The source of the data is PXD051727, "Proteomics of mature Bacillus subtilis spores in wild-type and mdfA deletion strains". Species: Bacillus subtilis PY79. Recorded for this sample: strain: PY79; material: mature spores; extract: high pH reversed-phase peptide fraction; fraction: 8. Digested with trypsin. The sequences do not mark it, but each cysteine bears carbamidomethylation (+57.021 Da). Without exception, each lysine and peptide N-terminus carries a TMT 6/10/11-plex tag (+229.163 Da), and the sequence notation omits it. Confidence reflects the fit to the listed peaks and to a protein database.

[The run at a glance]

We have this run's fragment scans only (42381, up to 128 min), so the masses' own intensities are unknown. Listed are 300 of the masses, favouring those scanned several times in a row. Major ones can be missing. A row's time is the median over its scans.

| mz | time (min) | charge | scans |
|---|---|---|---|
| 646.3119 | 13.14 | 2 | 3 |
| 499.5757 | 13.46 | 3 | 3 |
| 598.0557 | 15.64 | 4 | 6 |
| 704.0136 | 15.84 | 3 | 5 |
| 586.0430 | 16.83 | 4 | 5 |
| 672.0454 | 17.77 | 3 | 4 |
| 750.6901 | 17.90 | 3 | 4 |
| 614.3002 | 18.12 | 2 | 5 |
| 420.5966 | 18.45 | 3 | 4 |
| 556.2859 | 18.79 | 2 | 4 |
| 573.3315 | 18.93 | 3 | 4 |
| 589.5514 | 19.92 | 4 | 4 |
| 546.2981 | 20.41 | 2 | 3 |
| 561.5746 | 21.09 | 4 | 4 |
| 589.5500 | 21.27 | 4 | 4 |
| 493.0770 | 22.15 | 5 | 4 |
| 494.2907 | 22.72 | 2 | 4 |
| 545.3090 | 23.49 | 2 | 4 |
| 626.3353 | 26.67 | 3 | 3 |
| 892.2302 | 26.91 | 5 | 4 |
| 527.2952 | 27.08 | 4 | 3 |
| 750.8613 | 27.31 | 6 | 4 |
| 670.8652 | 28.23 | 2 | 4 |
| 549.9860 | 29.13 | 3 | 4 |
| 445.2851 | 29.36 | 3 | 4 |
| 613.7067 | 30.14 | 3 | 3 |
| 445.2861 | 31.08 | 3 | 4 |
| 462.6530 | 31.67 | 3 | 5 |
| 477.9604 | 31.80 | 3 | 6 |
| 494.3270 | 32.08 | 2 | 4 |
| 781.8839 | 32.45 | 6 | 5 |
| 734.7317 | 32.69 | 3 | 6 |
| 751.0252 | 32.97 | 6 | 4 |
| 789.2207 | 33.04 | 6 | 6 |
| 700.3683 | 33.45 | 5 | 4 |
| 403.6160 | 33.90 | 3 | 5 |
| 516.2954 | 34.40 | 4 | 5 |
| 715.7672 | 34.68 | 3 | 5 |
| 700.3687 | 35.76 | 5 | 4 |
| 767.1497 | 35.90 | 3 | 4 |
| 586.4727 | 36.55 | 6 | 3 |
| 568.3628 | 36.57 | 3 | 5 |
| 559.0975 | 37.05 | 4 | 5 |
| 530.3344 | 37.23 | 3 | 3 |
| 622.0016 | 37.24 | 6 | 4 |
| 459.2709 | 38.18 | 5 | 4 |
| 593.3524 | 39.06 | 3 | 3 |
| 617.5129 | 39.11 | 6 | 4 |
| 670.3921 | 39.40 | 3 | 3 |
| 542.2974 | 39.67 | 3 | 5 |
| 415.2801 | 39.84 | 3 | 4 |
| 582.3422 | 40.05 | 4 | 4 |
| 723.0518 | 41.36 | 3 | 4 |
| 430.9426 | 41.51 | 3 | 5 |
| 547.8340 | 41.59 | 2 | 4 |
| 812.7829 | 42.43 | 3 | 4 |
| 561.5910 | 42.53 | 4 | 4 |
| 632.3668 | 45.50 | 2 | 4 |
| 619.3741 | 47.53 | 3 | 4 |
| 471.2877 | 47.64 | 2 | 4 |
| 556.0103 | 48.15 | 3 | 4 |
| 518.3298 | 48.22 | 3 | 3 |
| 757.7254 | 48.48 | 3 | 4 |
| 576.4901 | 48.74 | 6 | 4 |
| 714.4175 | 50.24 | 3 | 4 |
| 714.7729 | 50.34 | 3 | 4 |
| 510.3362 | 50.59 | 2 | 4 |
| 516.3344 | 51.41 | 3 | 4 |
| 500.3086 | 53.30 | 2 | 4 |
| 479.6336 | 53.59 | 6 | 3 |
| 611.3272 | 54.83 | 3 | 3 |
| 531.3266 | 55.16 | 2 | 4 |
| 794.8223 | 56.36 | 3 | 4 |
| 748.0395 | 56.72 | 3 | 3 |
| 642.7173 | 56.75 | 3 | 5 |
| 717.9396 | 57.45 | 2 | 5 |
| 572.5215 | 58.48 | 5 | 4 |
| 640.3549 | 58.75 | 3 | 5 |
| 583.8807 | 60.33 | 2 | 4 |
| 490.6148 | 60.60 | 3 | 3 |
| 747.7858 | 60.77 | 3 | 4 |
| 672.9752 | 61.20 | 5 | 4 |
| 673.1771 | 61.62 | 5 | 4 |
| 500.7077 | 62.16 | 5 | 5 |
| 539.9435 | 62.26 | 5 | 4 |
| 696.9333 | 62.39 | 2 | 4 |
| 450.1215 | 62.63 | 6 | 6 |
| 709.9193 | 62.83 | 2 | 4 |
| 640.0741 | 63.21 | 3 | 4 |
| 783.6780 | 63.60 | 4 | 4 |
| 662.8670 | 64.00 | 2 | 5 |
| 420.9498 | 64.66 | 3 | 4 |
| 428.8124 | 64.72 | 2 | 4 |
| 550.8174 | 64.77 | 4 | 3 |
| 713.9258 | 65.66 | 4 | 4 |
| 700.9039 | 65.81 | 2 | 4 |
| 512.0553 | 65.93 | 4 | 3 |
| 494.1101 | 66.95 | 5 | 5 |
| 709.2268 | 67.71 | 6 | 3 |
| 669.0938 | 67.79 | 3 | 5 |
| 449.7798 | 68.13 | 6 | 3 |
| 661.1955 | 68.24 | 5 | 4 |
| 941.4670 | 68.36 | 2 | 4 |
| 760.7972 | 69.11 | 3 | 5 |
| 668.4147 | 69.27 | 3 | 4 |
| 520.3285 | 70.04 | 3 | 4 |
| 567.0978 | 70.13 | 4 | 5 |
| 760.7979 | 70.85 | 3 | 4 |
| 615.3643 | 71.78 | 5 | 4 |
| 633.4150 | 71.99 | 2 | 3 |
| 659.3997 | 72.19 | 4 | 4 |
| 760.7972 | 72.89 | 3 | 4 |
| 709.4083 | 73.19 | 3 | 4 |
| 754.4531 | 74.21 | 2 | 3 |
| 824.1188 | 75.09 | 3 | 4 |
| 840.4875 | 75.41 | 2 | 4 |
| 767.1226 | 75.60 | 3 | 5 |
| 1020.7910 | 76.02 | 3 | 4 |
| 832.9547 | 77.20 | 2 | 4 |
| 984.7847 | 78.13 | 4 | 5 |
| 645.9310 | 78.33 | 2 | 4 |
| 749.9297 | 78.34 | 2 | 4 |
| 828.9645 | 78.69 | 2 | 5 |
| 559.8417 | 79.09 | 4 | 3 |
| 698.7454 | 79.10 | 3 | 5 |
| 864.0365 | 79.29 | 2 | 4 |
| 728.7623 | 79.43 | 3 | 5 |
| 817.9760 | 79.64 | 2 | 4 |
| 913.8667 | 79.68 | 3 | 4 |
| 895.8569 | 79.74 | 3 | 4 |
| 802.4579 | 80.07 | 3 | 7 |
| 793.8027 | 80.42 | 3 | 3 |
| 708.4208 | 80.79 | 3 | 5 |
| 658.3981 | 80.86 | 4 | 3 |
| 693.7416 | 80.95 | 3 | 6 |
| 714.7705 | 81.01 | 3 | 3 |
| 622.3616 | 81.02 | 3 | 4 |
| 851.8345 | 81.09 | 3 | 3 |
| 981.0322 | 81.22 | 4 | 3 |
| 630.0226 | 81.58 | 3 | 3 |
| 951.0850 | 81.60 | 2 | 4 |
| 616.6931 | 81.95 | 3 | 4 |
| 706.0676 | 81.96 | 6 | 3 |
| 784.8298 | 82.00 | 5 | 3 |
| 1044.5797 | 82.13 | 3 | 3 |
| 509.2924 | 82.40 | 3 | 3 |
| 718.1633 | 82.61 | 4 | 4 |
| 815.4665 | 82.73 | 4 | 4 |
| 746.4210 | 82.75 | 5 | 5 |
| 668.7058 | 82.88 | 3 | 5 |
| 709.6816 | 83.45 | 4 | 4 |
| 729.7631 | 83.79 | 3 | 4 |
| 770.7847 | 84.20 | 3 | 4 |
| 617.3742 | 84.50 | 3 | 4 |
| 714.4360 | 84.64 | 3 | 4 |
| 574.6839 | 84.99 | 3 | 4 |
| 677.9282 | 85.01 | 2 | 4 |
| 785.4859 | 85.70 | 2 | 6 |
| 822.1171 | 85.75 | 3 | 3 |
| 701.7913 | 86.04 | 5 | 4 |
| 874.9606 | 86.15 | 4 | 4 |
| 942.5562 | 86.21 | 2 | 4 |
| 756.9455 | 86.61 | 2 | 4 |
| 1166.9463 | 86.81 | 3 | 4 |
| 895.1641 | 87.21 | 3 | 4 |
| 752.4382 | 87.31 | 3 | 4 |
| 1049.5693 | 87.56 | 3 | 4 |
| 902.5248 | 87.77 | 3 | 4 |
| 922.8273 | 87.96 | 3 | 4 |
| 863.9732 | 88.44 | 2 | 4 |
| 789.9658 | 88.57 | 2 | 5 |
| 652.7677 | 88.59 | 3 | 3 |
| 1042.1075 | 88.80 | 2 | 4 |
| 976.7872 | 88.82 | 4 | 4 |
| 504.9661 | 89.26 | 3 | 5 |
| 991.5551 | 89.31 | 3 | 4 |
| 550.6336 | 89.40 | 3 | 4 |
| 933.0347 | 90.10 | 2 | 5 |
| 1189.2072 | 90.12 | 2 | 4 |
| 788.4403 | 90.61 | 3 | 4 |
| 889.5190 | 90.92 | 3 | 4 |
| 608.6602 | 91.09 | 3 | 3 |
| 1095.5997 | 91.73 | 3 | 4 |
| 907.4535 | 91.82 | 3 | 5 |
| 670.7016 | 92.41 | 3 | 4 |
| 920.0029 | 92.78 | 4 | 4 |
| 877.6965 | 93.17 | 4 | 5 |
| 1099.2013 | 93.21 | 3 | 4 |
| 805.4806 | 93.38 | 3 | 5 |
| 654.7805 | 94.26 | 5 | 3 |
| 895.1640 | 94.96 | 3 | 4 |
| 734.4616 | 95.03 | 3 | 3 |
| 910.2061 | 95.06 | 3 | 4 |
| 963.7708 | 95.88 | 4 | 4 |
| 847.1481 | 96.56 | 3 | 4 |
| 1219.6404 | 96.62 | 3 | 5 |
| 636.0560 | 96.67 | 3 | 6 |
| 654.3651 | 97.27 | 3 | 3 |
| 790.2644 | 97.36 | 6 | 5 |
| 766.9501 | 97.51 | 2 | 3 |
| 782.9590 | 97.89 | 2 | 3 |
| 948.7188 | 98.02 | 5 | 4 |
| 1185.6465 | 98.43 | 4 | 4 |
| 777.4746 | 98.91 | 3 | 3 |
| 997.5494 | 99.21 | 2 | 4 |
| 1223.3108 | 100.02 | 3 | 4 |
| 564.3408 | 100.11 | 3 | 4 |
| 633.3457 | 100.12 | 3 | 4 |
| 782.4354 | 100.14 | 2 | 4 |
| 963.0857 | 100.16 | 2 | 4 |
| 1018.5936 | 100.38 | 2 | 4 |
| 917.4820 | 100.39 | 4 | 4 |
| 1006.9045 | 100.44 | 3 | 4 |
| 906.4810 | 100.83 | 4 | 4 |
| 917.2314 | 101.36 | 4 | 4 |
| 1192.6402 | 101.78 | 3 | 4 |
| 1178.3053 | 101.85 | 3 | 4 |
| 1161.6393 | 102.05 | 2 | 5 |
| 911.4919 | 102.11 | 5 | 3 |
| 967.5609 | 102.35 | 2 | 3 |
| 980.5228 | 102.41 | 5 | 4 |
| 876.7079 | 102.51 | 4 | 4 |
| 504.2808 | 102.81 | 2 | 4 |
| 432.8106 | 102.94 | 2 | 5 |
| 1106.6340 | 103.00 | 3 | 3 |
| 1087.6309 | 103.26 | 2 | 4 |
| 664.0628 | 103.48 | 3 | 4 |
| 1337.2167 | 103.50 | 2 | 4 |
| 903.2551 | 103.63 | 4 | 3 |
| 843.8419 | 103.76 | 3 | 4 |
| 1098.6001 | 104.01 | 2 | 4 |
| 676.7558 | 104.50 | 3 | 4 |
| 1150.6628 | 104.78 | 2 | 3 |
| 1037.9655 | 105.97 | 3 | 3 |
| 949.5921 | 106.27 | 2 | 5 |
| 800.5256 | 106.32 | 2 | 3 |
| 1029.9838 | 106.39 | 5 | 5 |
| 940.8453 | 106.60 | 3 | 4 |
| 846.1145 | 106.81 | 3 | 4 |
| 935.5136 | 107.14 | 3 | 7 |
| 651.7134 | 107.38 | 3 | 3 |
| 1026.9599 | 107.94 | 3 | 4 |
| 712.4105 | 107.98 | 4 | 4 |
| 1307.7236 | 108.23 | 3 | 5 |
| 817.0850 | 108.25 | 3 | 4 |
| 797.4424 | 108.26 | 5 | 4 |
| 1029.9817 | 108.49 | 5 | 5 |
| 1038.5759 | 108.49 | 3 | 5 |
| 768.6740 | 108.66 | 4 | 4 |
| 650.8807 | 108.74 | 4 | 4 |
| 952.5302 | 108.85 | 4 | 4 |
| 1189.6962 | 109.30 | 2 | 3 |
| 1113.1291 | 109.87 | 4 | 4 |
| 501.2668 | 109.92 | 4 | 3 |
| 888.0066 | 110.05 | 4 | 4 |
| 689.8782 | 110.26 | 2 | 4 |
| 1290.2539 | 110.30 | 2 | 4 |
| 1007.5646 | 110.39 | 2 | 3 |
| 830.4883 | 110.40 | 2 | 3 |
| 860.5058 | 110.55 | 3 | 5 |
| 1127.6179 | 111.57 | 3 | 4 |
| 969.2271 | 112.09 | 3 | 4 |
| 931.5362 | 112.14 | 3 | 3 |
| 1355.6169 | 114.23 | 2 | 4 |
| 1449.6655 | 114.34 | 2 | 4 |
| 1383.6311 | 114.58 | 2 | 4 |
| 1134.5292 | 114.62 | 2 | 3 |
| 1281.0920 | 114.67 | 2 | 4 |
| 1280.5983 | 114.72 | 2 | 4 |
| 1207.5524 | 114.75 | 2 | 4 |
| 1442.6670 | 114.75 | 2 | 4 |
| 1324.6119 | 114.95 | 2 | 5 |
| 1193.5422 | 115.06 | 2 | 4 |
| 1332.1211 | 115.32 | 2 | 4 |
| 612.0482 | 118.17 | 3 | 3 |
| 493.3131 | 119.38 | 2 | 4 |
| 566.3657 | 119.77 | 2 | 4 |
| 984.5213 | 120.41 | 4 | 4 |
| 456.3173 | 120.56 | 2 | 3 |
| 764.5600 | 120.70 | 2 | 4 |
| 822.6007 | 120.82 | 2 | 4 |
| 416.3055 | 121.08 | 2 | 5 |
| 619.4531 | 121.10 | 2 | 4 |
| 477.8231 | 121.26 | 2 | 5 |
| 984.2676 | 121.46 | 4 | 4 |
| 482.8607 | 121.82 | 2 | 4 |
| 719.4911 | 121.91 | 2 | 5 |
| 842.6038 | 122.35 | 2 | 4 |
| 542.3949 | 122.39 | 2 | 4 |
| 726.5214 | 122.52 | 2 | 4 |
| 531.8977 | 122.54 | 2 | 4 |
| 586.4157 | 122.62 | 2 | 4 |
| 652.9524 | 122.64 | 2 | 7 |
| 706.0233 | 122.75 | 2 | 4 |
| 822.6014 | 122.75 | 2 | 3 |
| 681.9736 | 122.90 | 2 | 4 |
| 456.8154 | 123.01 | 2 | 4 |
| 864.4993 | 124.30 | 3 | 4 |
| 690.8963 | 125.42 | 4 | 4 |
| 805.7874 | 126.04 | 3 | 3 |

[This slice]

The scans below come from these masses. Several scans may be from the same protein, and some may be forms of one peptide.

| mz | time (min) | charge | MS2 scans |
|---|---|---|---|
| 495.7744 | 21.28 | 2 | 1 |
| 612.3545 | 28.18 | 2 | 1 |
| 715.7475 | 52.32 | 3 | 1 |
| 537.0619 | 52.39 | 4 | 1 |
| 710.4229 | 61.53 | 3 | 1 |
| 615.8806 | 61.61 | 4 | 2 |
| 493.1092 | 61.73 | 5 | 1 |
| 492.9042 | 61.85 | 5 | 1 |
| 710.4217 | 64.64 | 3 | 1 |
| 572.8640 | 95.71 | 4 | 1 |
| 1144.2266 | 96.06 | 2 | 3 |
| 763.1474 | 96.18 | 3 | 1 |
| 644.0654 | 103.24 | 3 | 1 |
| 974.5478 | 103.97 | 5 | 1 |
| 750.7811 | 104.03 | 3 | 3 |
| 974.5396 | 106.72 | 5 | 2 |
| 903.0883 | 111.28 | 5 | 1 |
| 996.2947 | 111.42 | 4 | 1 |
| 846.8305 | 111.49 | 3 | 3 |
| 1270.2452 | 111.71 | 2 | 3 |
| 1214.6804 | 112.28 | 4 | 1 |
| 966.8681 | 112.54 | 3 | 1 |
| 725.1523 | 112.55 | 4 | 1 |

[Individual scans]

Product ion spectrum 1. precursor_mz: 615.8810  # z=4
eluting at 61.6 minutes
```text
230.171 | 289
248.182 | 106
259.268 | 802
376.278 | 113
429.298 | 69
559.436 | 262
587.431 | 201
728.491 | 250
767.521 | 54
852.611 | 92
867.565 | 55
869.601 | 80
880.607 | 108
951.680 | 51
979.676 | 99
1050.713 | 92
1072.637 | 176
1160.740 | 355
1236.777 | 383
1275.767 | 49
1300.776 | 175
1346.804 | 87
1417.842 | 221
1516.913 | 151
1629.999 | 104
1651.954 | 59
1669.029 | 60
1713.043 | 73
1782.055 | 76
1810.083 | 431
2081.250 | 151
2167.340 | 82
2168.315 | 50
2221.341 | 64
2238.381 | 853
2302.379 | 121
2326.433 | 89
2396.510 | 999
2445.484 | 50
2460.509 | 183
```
Peptide call: KPM(+15.99)LVAADIYRPAAIK (prob. 0.99)
Ions assigned: 1810.083 [y15-CH4SO+], 1236.777 [b8-CH4SO+], 1160.740 [y8+], 230.171 [cleaved tag], 559.436 [a1+], 728.491 [y5+], 1417.842 [y11+], 587.431 [b1+], 2460.509 [parent+], 1300.776 [b8+], 1516.913 [y12+], 376.278 [y1+], 880.607 [b4-CH4SO+], 1629.999 [y13+], 979.676 [b5-CH4SO+], 1050.713 [b6-CH4SO+], 1346.804 [y10+], 1713.043 [y14-CH4SO+], 1669.029 [b11-CH4SO+], 867.565 [y6-NH3+], 767.521 [b3-CH4SO+], 1275.767 [y9+]

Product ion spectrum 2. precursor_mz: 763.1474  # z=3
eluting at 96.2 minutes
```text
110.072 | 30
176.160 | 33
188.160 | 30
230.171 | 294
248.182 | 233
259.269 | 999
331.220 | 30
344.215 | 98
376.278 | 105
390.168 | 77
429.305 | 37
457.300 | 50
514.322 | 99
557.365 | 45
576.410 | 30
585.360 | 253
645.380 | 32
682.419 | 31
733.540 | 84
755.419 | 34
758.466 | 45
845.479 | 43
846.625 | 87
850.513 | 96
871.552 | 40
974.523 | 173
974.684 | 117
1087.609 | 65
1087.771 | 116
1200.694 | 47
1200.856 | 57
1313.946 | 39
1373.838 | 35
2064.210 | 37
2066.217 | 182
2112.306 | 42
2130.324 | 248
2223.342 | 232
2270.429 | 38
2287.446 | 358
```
Peptide call: NLGAPYELLLQIKK (prob. 0.99)
Ions assigned: 2287.446 [parent+], 230.171 [cleaved tag], 585.360 [b4+], 974.523 [b7+], 974.684 [y4+], 1087.771 [y5+], 376.278 [y1+], 514.322 [b3+], 344.215 [b1+], 846.625 [y3+], 733.540 [y2+], 390.168 [internal PYE], 1087.609 [b8+], 1200.856 [y6+], 457.300 [b2+], 1200.694 [b9+], 557.365 [a4+], 845.479 [b6+], 1313.946 [y7+], 429.305 [a2+], 682.419 [b5+]

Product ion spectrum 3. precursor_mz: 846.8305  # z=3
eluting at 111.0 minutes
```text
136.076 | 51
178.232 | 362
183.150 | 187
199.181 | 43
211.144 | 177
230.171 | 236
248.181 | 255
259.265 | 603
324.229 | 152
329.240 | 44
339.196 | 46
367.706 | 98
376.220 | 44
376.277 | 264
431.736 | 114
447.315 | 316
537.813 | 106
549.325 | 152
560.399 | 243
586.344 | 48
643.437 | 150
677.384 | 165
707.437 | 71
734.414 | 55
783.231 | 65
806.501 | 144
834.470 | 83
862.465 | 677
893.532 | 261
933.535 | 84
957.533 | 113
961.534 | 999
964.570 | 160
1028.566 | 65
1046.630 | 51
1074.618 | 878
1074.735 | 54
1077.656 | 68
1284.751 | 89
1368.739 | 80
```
Peptide call: VGYQGQVLPILLASYM(+15.99)LAK (prob. 0.99)
Ions assigned: 961.534 [b7+], 1074.618 [b8+], 862.465 [b6+], 447.315 [y2+], 376.277 [y1+], 893.532 [y6-CH4SO+], 560.399 [y3+], 230.171 [cleaved tag], 183.150 [internal LP-CO], 211.144 [internal LP], 677.384 [b4+], 964.570 [y7-CH4SO+], 549.325 [b3+], 324.229 [internal LPI], 643.437 [y4-CH4SO+], 806.501 [y5-CH4SO+], 957.533 [y6+], 1284.751 [b10+], 933.535 [a7+], 834.470 [a6+], 707.437 [y4+], 1077.656 [y8-CH4SO+], 1028.566 [y7+], 1046.630 [a8+], 136.076 [Imm-Y], 329.240 [b1+]

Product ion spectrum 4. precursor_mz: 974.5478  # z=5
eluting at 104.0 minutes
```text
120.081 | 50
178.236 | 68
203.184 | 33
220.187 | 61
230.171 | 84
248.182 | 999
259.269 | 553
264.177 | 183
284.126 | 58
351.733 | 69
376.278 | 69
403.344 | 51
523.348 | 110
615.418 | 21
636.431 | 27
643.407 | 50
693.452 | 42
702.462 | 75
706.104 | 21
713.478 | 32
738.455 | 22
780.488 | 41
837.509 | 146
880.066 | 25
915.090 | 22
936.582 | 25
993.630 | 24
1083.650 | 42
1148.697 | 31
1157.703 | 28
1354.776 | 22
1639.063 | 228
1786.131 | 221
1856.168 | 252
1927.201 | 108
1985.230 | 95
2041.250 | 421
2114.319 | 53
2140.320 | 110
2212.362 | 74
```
Peptide call: KDGKLPVVNFAAGGVATPADAALM(+15.99)M(+15.99)QLGADGVFVGSGIFK (prob. 0.90)
Ions assigned: 1639.063 [b9+], 1786.131 [b10+], 837.509 [y6+], 523.348 [y2+], 1985.230 [b13+], 230.171 [cleaved tag], 702.462 [b2+], 2212.362 [b16+], 351.733 [b2++], 376.278 [y1+], 284.126 [internal PAD], 643.407 [b12+++], 120.081 [Imm-F], 693.452 [y4+], 1083.650 [y8+], 780.488 [y5+], 713.478 [b7++], 1148.697 [b17-NH3++], 636.431 [y3+], 936.582 [y7+], 1354.776 [y11+], 615.418 [b5++]

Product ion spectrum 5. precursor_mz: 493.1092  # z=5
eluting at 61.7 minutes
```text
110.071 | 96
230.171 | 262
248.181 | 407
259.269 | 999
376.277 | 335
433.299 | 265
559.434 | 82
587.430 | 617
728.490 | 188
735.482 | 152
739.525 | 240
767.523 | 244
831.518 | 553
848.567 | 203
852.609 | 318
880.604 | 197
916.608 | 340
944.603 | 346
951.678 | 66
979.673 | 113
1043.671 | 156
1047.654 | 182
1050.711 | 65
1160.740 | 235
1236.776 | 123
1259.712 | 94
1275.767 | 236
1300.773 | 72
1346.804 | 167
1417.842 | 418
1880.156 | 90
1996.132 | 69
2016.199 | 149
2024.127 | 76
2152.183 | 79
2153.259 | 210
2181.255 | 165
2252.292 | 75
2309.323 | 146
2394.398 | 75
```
Peptide call: KPM(+15.99)LVAADIYRPAAIK with an M+1 precursor (prob. 0.90); alternatively KP(+15.99)MLVAADIYRPAAIK with an M+1 precursor (prob. 0.10)
Localization is not certain.
Ions assigned (top candidate): 587.430 [b1+], 831.518 [b3+], 1417.842 [y11+], 944.603 [b4+], 916.608 [a4+], 376.277 [y1+], 230.171 [cleaved tag], 767.523 [b3-CH4SO+], 1275.767 [y9+], 1160.740 [y8+], 880.604 [b4-CH4SO+], 728.490 [y5+], 1047.654 [y7+], 1346.804 [y10+], 1043.671 [b5+], 1236.776 [b8-CH4SO+], 979.673 [b5-CH4SO+], 559.434 [a1+], 1300.773 [b8+], 1050.711 [b6-CH4SO+]

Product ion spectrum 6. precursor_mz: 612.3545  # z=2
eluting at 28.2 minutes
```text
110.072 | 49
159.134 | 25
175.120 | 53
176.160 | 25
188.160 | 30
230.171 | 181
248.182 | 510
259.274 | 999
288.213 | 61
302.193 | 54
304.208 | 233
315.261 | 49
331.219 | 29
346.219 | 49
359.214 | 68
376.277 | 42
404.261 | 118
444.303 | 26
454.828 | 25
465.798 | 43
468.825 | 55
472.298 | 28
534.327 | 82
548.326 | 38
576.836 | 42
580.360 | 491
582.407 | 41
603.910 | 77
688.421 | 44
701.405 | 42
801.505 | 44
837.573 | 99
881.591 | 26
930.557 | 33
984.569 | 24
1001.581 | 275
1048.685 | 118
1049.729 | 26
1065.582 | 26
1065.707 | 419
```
Peptide call: ELGTAM(+15.99)K (prob. 0.90)
Ions assigned: 580.360 [parent-CH4SO++], 230.171 [cleaved tag], 359.214 [b1+], 688.421 [y5-CH4SO+], 801.505 [y6-CH4SO+], 701.405 [b5+], 376.277 [y1+], 331.219 [a1+], 472.298 [b2+], 444.303 [a2+]

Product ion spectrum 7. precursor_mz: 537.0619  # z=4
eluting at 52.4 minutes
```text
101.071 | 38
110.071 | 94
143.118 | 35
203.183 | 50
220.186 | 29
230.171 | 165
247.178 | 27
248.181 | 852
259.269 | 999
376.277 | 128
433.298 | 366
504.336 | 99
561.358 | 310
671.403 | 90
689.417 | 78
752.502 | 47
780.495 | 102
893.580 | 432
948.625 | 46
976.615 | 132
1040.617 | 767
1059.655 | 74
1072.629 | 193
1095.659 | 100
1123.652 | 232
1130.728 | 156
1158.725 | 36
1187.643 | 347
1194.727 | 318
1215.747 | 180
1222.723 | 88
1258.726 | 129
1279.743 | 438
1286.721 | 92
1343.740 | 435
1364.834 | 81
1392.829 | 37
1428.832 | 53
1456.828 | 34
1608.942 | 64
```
Peptide call: RPPTVIM(+15.99)M(+15.99)VGLQGAGK (prob. 0.99)
Ions assigned: 1040.617 [b7+], 1279.743 [b10-CH4SO+], 1343.740 [b10+], 893.580 [b6+], 433.298 [y2+], 1187.643 [b8+], 561.358 [y4+], 1123.652 [b8-CH4SO+], 230.171 [cleaved tag], 976.615 [b7-CH4SO+], 1258.726 [a9+], 376.277 [y1+], 780.495 [b5+], 504.336 [y3+], 1286.721 [b9+], 1222.723 [b9-CH4SO+], 689.417 [y5+], 1428.832 [a11+], 752.502 [a5+], 101.071 [Imm-Q], 1392.829 [b11-CH4SO+], 1456.828 [b11+]

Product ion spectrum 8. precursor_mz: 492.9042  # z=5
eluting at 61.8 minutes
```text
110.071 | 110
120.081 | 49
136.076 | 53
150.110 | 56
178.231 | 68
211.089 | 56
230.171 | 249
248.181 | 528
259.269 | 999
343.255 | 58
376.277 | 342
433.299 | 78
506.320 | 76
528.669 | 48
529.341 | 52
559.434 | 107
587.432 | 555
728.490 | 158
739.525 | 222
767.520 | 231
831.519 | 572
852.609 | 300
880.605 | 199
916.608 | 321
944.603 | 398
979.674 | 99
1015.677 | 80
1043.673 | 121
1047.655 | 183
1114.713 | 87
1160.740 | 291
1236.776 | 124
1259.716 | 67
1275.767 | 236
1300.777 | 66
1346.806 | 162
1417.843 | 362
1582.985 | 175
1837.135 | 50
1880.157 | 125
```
Same neutral mass as scan 1, in a different charge state and at about the same time. Shared peaks include that scan's b1+, b8+, y1+, y5+, y8+, y9+, y10+ and y11+.
Peptide call: KPM(+15.99)LVAADIYRPAAIK (prob. 0.99)
Ions assigned: 831.519 [b3+], 587.432 [b1+], 944.603 [b4+], 1417.843 [y11+], 376.277 [y1+], 916.608 [a4+], 1160.740 [y8+], 230.171 [cleaved tag], 1275.767 [y9+], 767.520 [b3-CH4SO+], 880.605 [b4-CH4SO+], 1047.655 [y7+], 1346.806 [y10+], 728.490 [y5+], 1236.776 [b8-CH4SO+], 1043.673 [b5+], 559.434 [a1+], 979.674 [b5-CH4SO+], 1114.713 [b6+], 1015.677 [a5+], 1300.777 [b8+], 136.076 [Imm-Y]

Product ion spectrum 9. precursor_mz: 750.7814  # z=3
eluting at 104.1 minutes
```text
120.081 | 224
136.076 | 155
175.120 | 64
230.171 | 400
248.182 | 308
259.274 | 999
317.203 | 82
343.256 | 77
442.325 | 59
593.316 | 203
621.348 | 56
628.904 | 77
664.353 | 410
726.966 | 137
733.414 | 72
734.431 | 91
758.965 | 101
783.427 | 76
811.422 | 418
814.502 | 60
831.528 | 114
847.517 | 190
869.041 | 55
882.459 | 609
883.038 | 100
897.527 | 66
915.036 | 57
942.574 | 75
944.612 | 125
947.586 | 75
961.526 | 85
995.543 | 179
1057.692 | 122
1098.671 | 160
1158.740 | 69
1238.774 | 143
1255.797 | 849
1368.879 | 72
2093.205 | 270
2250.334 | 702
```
Peptide call: SFEAFAIPTIIGEIKR (prob. 0.99)
Ions assigned: 1255.797 [y9+], 2250.334 [parent+], 882.459 [b6+], 811.422 [b5+], 664.353 [b4+], 230.171 [cleaved tag], 120.081 [Imm-F], 593.316 [b3+], 995.543 [b7+], 1238.774 [y9-NH3+], 944.612 [y6+], 1057.692 [y7+], 831.528 [y5+], 317.203 [b1+], 783.427 [a5+], 1368.879 [y10+], 1158.740 [y8+], 175.120 [y1+], 814.502 [y5-NH3+]

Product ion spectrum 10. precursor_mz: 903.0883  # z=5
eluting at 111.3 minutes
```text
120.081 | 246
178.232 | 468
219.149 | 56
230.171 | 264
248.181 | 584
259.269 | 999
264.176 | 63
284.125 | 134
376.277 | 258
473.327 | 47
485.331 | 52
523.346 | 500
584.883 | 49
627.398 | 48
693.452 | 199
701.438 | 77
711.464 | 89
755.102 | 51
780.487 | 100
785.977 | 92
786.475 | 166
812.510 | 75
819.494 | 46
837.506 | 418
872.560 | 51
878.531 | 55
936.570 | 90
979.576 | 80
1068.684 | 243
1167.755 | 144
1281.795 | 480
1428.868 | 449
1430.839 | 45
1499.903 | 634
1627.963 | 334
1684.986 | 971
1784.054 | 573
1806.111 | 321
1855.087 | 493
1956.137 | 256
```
Against scan 4, this peptide measures about 357.30 Da lighter. The peaks in common include that scan's y1+, y2+, y4+, y5+, y6+ and y7+. Shifted by that mass: that scan's b13+ to 1627.963 (b12+ here), b16+ to 1855.087 (b15+ here).
Peptide call: DGKLPVVNFAAGGVATPADAALM(+15.99)M(+15.99)QLGADGVFVGSGIFK (prob. 0.90)
Ions assigned: 1684.986 [b13+], 1499.903 [b10+], 1784.054 [b14+], 523.346 [y2+], 1855.087 [b15+], 1281.795 [b8+], 1428.868 [b9+], 837.506 [y6+], 1627.963 [b12+], 230.171 [cleaved tag], 376.277 [y1+], 1956.137 [b16+], 120.081 [Imm-F], 1068.684 [b6+], 693.452 [y4+], 786.475 [b11++ iso1], 1167.755 [b7+], 284.125 [internal PAD], 780.487 [y5+], 785.977 [b11++], 936.570 [y7+], 872.560 [b4+], 819.494 [y6-H2O+]

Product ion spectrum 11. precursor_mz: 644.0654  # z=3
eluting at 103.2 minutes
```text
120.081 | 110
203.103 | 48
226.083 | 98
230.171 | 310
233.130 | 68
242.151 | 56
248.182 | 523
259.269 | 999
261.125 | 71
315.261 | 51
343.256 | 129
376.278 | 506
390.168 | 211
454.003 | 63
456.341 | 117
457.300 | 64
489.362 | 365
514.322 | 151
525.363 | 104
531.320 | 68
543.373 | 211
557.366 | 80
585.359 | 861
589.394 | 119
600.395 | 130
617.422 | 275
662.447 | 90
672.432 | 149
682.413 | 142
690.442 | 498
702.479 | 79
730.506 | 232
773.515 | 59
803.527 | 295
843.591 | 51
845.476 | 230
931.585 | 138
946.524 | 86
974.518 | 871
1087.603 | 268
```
Relative to scan 2, this peptide measures about 357.25 Da lighter. Shared peaks include that scan's b2+, b3+, b4+, b5+, b6+, b7+, b8+ and y1+. Moved by the same mass: that scan's y6+ to 843.591 (y5+ here).
Peptide call: NLGAPYELLLQIK (prob. 0.98)
Ions assigned: 974.518 [b7+], 585.359 [b4+], 376.278 [y1+], 489.362 [y2+], 230.171 [cleaved tag], 617.422 [y3+], 1087.603 [b8+], 730.506 [y4+], 845.476 [b6+], 390.168 [internal PYE], 514.322 [b3+], 682.413 [b5+], 600.395 [y3-NH3+], 946.524 [a7+], 557.366 [a4+], 261.125 [internal PY], 233.130 [internal PY-CO], 457.300 [b2+], 242.151 [internal LQ], 843.591 [y5+]

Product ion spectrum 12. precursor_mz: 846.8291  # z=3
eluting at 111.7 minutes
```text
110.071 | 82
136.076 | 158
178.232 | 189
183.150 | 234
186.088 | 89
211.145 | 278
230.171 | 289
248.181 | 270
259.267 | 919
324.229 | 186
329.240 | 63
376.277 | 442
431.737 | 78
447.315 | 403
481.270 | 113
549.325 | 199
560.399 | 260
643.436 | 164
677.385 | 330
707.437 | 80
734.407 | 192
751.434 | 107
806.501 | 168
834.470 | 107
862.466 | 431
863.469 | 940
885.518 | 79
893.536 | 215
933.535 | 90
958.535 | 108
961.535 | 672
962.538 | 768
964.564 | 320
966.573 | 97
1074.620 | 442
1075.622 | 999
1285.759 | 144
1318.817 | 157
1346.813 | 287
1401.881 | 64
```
The same precursor as scan 3. Recurring here: scan 3's b4+, b6+, b7+, b8+, y1+, y2+, y3+ and y4+.
Peptide call: VGYQGQVLPILLASYM(+15.99)LAK (prob. 0.99)
Ions assigned: 962.538 [b7+ iso1], 961.535 [b7+], 1074.620 [b8+], 376.277 [y1+], 862.466 [b6+], 447.315 [y2+], 677.385 [b4+], 230.171 [cleaved tag], 560.399 [y3+], 893.536 [y6-CH4SO+], 549.325 [b3+], 734.407 [b5+], 324.229 [internal LPI], 806.501 [y5-CH4SO+], 643.436 [y4-CH4SO+], 136.076 [Imm-Y], 834.470 [a6+], 933.535 [a7+], 707.437 [y4+], 329.240 [b1+]

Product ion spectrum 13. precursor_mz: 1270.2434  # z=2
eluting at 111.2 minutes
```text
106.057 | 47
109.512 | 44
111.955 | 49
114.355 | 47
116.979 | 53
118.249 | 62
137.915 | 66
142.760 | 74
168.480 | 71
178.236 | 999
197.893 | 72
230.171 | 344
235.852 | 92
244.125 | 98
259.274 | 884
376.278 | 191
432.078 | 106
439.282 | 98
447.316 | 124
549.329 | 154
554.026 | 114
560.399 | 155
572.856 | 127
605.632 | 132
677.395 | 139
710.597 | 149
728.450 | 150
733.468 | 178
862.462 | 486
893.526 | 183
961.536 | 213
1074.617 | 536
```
Peptide call: VGYQGQVLPILLASYM(+15.99)LAK with an M+1 precursor (prob. 0.85)
Ions assigned: 1074.617 [b8+], 862.462 [b6+], 230.171 [cleaved tag], 961.536 [b7+], 376.278 [y1+], 560.399 [y3+], 549.329 [b3+], 677.395 [b4+], 447.316 [y2+]

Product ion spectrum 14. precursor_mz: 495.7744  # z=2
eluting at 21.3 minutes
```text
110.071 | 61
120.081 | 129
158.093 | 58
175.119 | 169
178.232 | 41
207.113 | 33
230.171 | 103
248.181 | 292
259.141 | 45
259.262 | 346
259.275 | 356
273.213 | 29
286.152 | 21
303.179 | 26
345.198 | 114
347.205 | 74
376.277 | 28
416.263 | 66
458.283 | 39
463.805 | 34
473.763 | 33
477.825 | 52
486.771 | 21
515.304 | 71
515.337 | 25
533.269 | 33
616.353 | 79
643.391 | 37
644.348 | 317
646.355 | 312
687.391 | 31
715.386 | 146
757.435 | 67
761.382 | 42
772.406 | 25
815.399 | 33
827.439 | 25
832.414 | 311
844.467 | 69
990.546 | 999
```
Peptide call: DLGEATR (prob. 0.99)
Ions assigned: 990.546 [parent+], 644.348 [b4+], 646.355 [y6+], 175.119 [y1+], 715.386 [b5+], 345.198 [b1+], 230.171 [cleaved tag], 616.353 [a4+], 347.205 [y3+], 515.304 [b3+], 158.093 [y1-NH3+], 259.141 [y2-NH3+], 458.283 [b2+], 533.269 [y5+], 687.391 [a5+], 486.771 [parent-H2O++]

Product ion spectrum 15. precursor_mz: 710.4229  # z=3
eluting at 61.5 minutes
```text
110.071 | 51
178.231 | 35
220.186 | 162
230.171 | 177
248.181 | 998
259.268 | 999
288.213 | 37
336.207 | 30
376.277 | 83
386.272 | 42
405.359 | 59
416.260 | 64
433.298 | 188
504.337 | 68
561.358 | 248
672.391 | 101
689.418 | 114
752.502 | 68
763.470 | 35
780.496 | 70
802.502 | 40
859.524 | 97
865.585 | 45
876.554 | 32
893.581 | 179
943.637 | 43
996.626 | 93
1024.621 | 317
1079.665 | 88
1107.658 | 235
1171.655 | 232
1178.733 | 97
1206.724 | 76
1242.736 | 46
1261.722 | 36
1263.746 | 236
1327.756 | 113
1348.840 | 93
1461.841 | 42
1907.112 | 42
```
Against scan 7, this peptide measures about 15.97 Da lighter. Shared peaks include scan 7's b5+, b6+, y1+, y2+, y3+, y4+ and y5+. Moved by the same mass: that scan's b8+ to 1171.655, b10+ to 1327.756.
Peptide call: RPPTVIMM(+15.99)VGLQGAGK (prob. 0.90)
Ions assigned: 1024.621 [b7+], 561.358 [y4+], 1263.746 [b10-CH4SO+], 1107.658 [b8-CH4SO+], 1171.655 [b8+], 433.298 [y2+], 893.581 [b6+], 230.171 [cleaved tag], 689.418 [y5+], 1327.756 [b10+], 672.391 [y5-NH3+], 859.524 [y7+], 996.626 [a7+], 376.277 [y1+], 1206.724 [b9-CH4SO+], 780.496 [b5+], 752.502 [a5+], 504.337 [y3+], 865.585 [a6+], 386.272 [b1+], 802.502 [y6+], 763.470 [b5-NH3+], 876.554 [b6-NH3+]

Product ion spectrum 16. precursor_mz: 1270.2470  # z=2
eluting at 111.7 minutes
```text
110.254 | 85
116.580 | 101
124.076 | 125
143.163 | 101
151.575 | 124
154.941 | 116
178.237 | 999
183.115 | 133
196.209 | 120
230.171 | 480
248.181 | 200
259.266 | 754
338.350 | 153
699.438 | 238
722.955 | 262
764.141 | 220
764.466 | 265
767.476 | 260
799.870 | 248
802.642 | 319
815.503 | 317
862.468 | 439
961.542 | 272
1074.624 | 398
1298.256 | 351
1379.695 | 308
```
Peptide call: VGYQGQVLPILLASYM(+15.99)LAK with an M+1 precursor (prob. 0.60)
Ions assigned: 230.171 [cleaved tag], 862.468 [b6+], 1074.624 [b8+], 961.542 [b7+]

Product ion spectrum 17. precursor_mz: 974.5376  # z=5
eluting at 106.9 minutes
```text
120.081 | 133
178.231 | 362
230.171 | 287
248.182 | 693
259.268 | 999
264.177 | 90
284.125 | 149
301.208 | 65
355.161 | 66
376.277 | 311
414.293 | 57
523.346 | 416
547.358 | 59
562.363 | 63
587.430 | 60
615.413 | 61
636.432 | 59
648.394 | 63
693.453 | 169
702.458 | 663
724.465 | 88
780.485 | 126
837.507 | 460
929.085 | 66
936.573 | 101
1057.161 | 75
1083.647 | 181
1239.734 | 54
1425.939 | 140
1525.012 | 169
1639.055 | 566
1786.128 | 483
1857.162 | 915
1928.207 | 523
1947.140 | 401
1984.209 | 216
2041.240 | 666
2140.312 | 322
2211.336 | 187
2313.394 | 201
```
The same precursor as scan 4, but 3 min later. Recurring here: scan 4's y1+, y2+, y3+, y4+, y5+, y6+, y7+ and y8+.
Peptide call: KDGKLPVVNFAAGGVATPADAALM(+15.99)M(+15.99)QLGADGVFVGSGIFK (prob. 0.90)
Ions assigned: 1857.162 [b11+], 702.458 [b2+], 1639.055 [b9+], 1928.207 [b12+], 1786.128 [b10+], 837.507 [y6+], 523.346 [y2+], 376.277 [y1+], 230.171 [cleaved tag], 2313.394 [b17+], 1083.647 [y8+], 1525.012 [b8+], 693.453 [y4+], 284.125 [internal PAD], 1425.939 [b7+], 120.081 [Imm-F], 780.485 [y5+], 936.573 [y7+], 355.161 [internal PADA], 929.085 [b11++], 615.413 [b5++], 587.430 [b1+], 636.432 [y3+], 1239.734 [y10+]

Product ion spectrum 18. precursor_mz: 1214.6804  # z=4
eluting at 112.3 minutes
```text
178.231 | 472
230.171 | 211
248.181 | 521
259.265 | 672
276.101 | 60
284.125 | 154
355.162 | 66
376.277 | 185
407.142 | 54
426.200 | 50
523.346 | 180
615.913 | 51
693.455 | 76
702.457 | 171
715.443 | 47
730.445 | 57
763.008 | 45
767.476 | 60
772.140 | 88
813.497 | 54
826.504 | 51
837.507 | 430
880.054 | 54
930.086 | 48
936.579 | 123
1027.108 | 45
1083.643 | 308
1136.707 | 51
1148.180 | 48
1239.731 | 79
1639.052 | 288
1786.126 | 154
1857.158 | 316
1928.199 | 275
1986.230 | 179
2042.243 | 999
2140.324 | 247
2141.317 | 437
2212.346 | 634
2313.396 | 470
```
Peptide call: KDGKLPVVNFAAGGVATPADAALM(+15.99)MQLGADGVFVGSGIFK with an M+3 precursor (prob. 0.45); alternatively KDGKLPVVNFAAGGVATPADAALMM(+15.99)QLGADGVFVGSGIFK with an M+3 precursor (prob. 0.45)
Localization is not certain.
Ions assigned (top candidate): 2042.243 [b14+], 2212.346 [b16+], 2313.396 [b17+], 2141.317 [b15+], 837.507 [y6+], 1857.158 [b11+], 1083.643 [y8+], 1639.052 [b9+], 1928.199 [b12+], 230.171 [cleaved tag], 376.277 [y1+], 523.346 [y2+], 702.457 [b2+], 1786.126 [b10+], 284.125 [internal PAD], 936.579 [y7+], 1239.731 [y10+], 693.455 [y4+], 355.162 [internal PADA], 407.142 [internal M(+15.99)MQ], 426.200 [internal PADAA], 763.008 [b8++]

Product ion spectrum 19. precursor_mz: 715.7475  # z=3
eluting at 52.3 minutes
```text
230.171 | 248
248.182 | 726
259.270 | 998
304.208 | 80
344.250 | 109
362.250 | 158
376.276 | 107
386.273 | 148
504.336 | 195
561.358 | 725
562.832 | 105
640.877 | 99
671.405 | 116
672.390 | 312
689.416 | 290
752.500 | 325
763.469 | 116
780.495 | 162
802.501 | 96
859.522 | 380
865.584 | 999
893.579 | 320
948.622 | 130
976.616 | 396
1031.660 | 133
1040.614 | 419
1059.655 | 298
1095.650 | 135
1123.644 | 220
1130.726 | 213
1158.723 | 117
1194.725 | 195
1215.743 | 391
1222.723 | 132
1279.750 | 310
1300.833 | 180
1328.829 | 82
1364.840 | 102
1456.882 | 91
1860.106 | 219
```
The same neutral mass as scan 7, in a different charge state and at about the same time. The peaks in common include scan 7's b5+, b6+, b7+, y1+, y3+, y4+ and y5+.
Peptide call: RPPTVIM(+15.99)M(+15.99)VGLQGAGK (prob. 0.99)
Ions assigned: 865.584 [a6+], 561.358 [y4+], 1040.614 [b7+], 976.616 [b7-CH4SO+], 859.522 [y7+], 752.500 [a5+], 893.579 [b6+], 672.390 [y5-NH3+], 1279.750 [b10-CH4SO+], 689.416 [y5+], 230.171 [cleaved tag], 504.336 [y3+], 780.495 [b5+], 386.273 [b1+], 1222.723 [b9-CH4SO+], 763.469 [b5-NH3+], 376.276 [y1+], 802.501 [y6+]

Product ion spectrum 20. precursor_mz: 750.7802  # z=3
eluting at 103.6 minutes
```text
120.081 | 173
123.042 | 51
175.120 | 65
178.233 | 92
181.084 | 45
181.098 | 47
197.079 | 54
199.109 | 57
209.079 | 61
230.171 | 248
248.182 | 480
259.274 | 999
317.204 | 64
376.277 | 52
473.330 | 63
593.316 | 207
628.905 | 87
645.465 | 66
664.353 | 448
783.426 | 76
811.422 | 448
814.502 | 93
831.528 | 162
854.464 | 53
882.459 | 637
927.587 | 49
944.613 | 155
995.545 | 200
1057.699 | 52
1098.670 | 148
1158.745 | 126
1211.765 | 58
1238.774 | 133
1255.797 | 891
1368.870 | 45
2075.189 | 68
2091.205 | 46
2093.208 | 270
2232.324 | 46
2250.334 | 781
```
Same precursor as scan 9 and at about the same time. Recurring here: scan 9's b6+, b7+, y1+, y5+, y6+, y7+, y8+ and y9+.
Peptide call: SFEAFAIPTIIGEIKR (prob. 0.99)
Ions assigned: 1255.797 [y9+], 2250.334 [parent+], 882.459 [b6+], 664.353 [b4+], 811.422 [b5+], 230.171 [cleaved tag], 593.316 [b3+], 995.545 [b7+], 120.081 [Imm-F], 831.528 [y5+], 944.613 [y6+], 1238.774 [y9-NH3+], 1158.745 [y8+], 814.502 [y5-NH3+], 783.426 [a5+], 645.465 [y3+], 175.120 [y1+], 317.204 [b1+], 199.109 [internal PT], 854.464 [a6+], 1057.699 [y7+], 927.587 [y6-NH3+], 181.098 [internal PT-H2O]

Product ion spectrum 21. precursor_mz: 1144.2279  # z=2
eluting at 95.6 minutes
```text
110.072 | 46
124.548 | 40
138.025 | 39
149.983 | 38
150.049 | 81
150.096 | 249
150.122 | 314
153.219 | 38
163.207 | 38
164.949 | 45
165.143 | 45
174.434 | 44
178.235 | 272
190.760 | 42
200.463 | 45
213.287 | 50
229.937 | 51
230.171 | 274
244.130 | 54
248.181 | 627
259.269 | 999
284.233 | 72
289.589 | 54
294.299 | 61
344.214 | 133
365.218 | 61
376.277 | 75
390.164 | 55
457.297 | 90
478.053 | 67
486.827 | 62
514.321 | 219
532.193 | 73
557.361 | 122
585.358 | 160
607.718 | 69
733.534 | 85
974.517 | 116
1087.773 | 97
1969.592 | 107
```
The same neutral mass as scan 2, at another charge. The peaks in common include scan 2's b1+, b2+, b3+, b4+, b7+, y1+ and y2+.
Peptide call: NLGAPYELLLQIKK (prob. 0.90)
Ions assigned: 230.171 [cleaved tag], 514.321 [b3+], 585.358 [b4+], 344.214 [b1+], 557.361 [a4+], 974.517 [b7+], 457.297 [b2+], 733.534 [y2+], 376.277 [y1+]

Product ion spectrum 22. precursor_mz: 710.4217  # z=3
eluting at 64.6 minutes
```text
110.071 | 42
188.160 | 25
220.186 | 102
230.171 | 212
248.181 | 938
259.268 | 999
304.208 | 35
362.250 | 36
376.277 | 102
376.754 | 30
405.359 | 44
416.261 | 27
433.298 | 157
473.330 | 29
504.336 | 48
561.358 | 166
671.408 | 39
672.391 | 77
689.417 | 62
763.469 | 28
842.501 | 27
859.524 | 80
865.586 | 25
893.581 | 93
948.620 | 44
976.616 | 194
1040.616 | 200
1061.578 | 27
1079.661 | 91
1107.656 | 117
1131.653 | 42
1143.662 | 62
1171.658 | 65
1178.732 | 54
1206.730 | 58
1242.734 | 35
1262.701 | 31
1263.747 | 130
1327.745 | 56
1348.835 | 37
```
Same precursor as scan 15, but 3 min later. A modification may sit on another residue here, which would move the fragments between the two sites. Shared peaks include scan 15's b8+, b10+, y1+, y2+, y3+, y4+, y5+ and y7+.
Peptide call: RPPTVIM(+15.99)MVGLQGAGK (prob. 0.85)
Ions assigned: 230.171 [cleaved tag], 1040.616 [b7+], 976.616 [b7-CH4SO+], 561.358 [y4+], 433.298 [y2+], 1263.747 [b10-CH4SO+], 1107.656 [b8-CH4SO+], 376.277 [y1+], 893.581 [b6+], 859.524 [y7+], 672.391 [y5-NH3+], 1171.658 [b8+], 689.417 [y5+], 1143.662 [a8+], 1206.730 [b9-CH4SO+], 1327.745 [b10+], 504.336 [y3+], 763.469 [b5-NH3+], 842.501 [y7-NH3+], 865.586 [a6+]

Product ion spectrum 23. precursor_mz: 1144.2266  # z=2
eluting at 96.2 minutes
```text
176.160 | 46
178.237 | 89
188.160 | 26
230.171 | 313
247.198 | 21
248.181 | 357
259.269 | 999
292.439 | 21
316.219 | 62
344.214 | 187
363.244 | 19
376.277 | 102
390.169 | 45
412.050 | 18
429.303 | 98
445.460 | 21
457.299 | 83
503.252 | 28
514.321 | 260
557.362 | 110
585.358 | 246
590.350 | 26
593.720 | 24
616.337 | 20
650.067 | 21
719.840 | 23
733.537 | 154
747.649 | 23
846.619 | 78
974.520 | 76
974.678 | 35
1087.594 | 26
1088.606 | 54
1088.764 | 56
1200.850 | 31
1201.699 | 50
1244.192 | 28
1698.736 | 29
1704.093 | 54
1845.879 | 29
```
Same precursor as scan 21. The peaks in common include that scan's b1+, b2+, b3+, b4+, b7+, y1+ and y2+.
Peptide call: NLGAPYELLLQIKK (prob. 0.99)
Ions assigned: 230.171 [cleaved tag], 514.321 [b3+], 585.358 [b4+], 344.214 [b1+], 733.537 [y2+], 557.362 [a4+], 376.277 [y1+], 429.303 [a2+], 457.299 [b2+], 846.619 [y3+], 974.520 [b7+], 316.219 [a1+], 390.169 [internal PYE], 974.678 [y4+], 1200.850 [y6+], 503.252 [internal PYEL], 1087.594 [b8+], 616.337 [internal PYELL]

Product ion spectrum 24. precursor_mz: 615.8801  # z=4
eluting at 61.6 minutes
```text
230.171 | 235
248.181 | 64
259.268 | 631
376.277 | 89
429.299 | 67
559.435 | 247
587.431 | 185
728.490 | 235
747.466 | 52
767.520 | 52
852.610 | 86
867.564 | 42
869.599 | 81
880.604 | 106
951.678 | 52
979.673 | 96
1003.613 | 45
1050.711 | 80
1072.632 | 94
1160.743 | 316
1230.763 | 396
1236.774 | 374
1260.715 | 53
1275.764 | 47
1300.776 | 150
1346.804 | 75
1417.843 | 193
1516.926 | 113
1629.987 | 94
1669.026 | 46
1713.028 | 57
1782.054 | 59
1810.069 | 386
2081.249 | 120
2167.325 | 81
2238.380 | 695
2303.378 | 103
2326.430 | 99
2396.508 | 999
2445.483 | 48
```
Same precursor as scan 1 and at about the same time. The peaks in common include that scan's b8+, y1+, y5+, y8+, y9+, y10+, y11+ and y13+.
Peptide call: KPM(+15.99)LVAADIYRPAAIK (prob. 0.99)
Ions assigned: 1230.763 [parent++], 1236.774 [b8-CH4SO+], 1160.743 [y8+], 559.435 [a1+], 728.490 [y5+], 230.171 [cleaved tag], 1417.843 [y11+], 587.431 [b1+], 1300.776 [b8+], 880.604 [b4-CH4SO+], 979.673 [b5-CH4SO+], 1629.987 [y13+], 376.277 [y1+], 1050.711 [b6-CH4SO+], 1346.804 [y10+], 1713.028 [y14-CH4SO+], 767.520 [b3-CH4SO+], 1275.764 [y9+], 1669.026 [b11-CH4SO+], 867.564 [y6-NH3+]

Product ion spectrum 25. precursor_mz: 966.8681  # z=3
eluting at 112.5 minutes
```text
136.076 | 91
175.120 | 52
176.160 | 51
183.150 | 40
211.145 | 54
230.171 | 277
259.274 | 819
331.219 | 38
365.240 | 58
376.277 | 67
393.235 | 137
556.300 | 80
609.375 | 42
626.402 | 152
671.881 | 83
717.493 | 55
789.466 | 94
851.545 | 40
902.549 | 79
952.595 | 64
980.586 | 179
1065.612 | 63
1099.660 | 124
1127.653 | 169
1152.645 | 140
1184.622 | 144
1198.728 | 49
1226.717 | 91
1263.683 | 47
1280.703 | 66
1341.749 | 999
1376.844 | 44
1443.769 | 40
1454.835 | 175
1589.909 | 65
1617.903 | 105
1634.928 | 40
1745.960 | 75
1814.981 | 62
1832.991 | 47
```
Peptide call: TYKEFVDLYQSYLYPLLGAR with an M+1 precursor (prob. 0.99)
Ions assigned: 1341.749 [b7+], 230.171 [cleaved tag], 980.586 [b4+], 1454.835 [b8+], 1127.653 [b5+], 626.402 [y6+], 1152.645 [y10+], 1099.660 [a5+], 1617.903 [b9+], 789.466 [y7+], 136.076 [Imm-Y], 1226.717 [b6+], 902.549 [y8+], 1745.960 [b10+], 1280.703 [y11+], 1589.909 [a9+], 952.595 [a4+], 1065.612 [y9+], 1814.981 [b11-H2O+], 211.145 [internal PL], 175.120 [y1+], 1198.728 [a6+], 1263.683 [y11-NH3+], 1832.991 [b11+], 609.375 [y6-NH3+], 1443.769 [y12+], 183.150 [internal PL-CO], 851.545 [b3+], 331.219 [b1+]

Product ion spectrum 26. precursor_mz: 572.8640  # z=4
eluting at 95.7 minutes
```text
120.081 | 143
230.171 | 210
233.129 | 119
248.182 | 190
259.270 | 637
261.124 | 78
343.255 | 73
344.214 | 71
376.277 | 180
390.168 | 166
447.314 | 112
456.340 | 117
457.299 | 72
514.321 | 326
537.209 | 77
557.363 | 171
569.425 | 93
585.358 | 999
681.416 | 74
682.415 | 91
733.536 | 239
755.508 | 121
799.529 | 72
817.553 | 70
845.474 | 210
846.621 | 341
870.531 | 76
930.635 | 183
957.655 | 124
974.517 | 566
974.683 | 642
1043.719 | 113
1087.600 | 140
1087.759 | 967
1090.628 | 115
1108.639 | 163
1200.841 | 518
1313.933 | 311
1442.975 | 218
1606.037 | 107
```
Peptide call: NLGAPYELLLQIKK with an M+1 precursor (prob. 0.99)
Ions assigned: 585.358 [b4+], 1087.759 [y5+], 974.683 [y4+], 974.517 [b7+], 1200.841 [y6+], 846.621 [y3+], 514.321 [b3+], 1313.933 [y7+], 733.536 [y2+], 1442.975 [y8+], 230.171 [cleaved tag], 845.474 [b6+], 376.277 [y1+], 557.363 [a4+], 390.168 [internal PYE], 1087.600 [b8+], 957.655 [y4-NH3+], 233.129 [internal PY-CO], 1606.037 [y9+], 682.415 [b5+], 261.124 [internal PY], 457.299 [b2+], 344.214 [b1+]

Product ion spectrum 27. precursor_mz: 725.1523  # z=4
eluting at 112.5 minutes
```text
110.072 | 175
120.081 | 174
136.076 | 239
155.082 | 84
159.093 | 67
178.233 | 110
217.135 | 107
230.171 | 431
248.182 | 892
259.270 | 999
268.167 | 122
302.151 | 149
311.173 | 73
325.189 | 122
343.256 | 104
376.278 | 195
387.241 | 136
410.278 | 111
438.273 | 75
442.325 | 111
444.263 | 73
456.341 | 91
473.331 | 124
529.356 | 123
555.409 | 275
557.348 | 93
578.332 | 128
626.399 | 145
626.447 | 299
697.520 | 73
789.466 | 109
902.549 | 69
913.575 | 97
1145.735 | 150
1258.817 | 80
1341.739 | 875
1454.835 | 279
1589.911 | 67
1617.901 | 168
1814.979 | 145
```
Peptide call: TYKEFVDLYQSYLYPLLGAR (prob. 0.90)
Ions assigned: 1341.739 [b7+], 230.171 [cleaved tag], 1454.835 [b8+], 136.076 [Imm-Y], 120.081 [Imm-F], 1617.901 [b9+], 626.399 [y6+], 1814.979 [b11-H2O+], 789.466 [y7+], 902.549 [y8+], 1589.911 [a9+]

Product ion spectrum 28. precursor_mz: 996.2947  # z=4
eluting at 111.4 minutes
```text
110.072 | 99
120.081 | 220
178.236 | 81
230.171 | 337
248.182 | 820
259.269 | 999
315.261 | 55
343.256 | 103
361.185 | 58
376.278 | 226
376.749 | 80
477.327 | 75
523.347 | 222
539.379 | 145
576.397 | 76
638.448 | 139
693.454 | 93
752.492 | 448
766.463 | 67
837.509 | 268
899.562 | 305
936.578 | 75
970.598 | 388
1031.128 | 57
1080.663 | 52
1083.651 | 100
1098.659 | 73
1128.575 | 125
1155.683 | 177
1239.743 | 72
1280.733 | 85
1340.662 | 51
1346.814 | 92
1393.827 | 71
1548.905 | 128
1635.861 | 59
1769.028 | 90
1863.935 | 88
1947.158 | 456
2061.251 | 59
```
Compared with scan 10, the neutral mass is about 529.26 Da lighter. Recurring here: that scan's y1+, y2+, y4+, y6+ and y7+.
Peptide call: LPVVNFAAGGVATPADAALM(+15.99)M(+15.99)QLGADGVFVGSGIFK (prob. 0.90)
Ions assigned: 752.492 [b5+], 970.598 [b7+], 230.171 [cleaved tag], 899.562 [b6+], 837.509 [y6+], 376.278 [y1+], 523.347 [y2+], 120.081 [Imm-F], 1155.683 [b10+], 539.379 [b3+], 638.448 [b4+], 343.256 [b1+], 1083.651 [y8+], 693.454 [y4+], 936.578 [y7+], 1098.659 [b9+], 1239.743 [y10+], 315.261 [a1+]

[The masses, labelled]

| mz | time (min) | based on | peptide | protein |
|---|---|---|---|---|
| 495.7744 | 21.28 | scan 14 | DLGEATR | pdxS |
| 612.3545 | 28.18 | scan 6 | ELGTAM(+15.99)K | pdxS |
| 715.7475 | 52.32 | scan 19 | RPPTVIM(+15.99)M(+15.99)VGLQGAGK | ffh |
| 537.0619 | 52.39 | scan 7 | RPPTVIM(+15.99)M(+15.99)VGLQGAGK | ffh |
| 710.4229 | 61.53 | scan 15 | RPPTVIMM(+15.99)VGLQGAGK | ffh |
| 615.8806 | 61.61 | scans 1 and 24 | KPM(+15.99)LVAADIYRPAAIK | ffh |
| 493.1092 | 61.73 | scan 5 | KPM(+15.99)LVAADIYRPAAIK with an M+1 precursor (site uncertain) | ffh |
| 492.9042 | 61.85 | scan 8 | KPM(+15.99)LVAADIYRPAAIK | ffh |
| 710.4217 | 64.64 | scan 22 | RPPTVIM(+15.99)MVGLQGAGK | ffh |
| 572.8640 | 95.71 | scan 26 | NLGAPYELLLQIKK with an M+1 precursor | pdxS |
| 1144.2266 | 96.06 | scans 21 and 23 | NLGAPYELLLQIKK | pdxS |
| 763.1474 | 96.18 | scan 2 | NLGAPYELLLQIKK | pdxS |
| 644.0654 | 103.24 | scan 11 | NLGAPYELLLQIK | pdxS |
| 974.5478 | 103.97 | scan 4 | KDGKLPVVNFAAGGVATPADAALM(+15.99)M(+15.99)QLGADGVFVGSGIFK | pdxS |
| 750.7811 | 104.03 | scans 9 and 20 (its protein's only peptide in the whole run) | SFEAFAIPTIIGEIKR | sigB (rests on one peptide) |
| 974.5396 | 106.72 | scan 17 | KDGKLPVVNFAAGGVATPADAALM(+15.99)M(+15.99)QLGADGVFVGSGIFK | pdxS |
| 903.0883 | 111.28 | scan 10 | DGKLPVVNFAAGGVATPADAALM(+15.99)M(+15.99)QLGADGVFVGSGIFK | pdxS |
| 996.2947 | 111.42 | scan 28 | LPVVNFAAGGVATPADAALM(+15.99)M(+15.99)QLGADGVFVGSGIFK | pdxS |
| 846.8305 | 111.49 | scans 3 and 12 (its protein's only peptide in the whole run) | VGYQGQVLPILLASYM(+15.99)LAK | treP (rests on one peptide) |
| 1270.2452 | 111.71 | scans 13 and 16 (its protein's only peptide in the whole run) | VGYQGQVLPILLASYM(+15.99)LAK with an M+1 precursor | treP (rests on one peptide) |
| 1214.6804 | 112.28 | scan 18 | KDGKLPVVNFAAGGVATPADAALM(+15.99)MQLGADGVFVGSGIFK with an M+3 precursor (site uncertain) | pdxS |
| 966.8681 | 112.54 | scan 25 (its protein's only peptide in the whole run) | TYKEFVDLYQSYLYPLLGAR with an M+1 precursor | yxbB (rests on one peptide) |
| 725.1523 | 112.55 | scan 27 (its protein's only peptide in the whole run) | TYKEFVDLYQSYLYPLLGAR | yxbB (rests on one peptide) |

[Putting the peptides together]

- Scans 1, 5, 7, 8, 15, 19, 22 and 24: 2 peptides of Signal recognition particle protein (ffh, P37105). These scans cover residues 99-114 and 132-147 of its 446 residues.
- Scans 2, 4, 6, 10, 11, 14, 17, 18, 21, 23, 26 and 28: 7 peptides of Pyridoxal 5'-phosphate synthase subunit PdxS (pdxS, P37527). These scans cover residues 131-137, 188-240 and 270-276 of its 294 residues.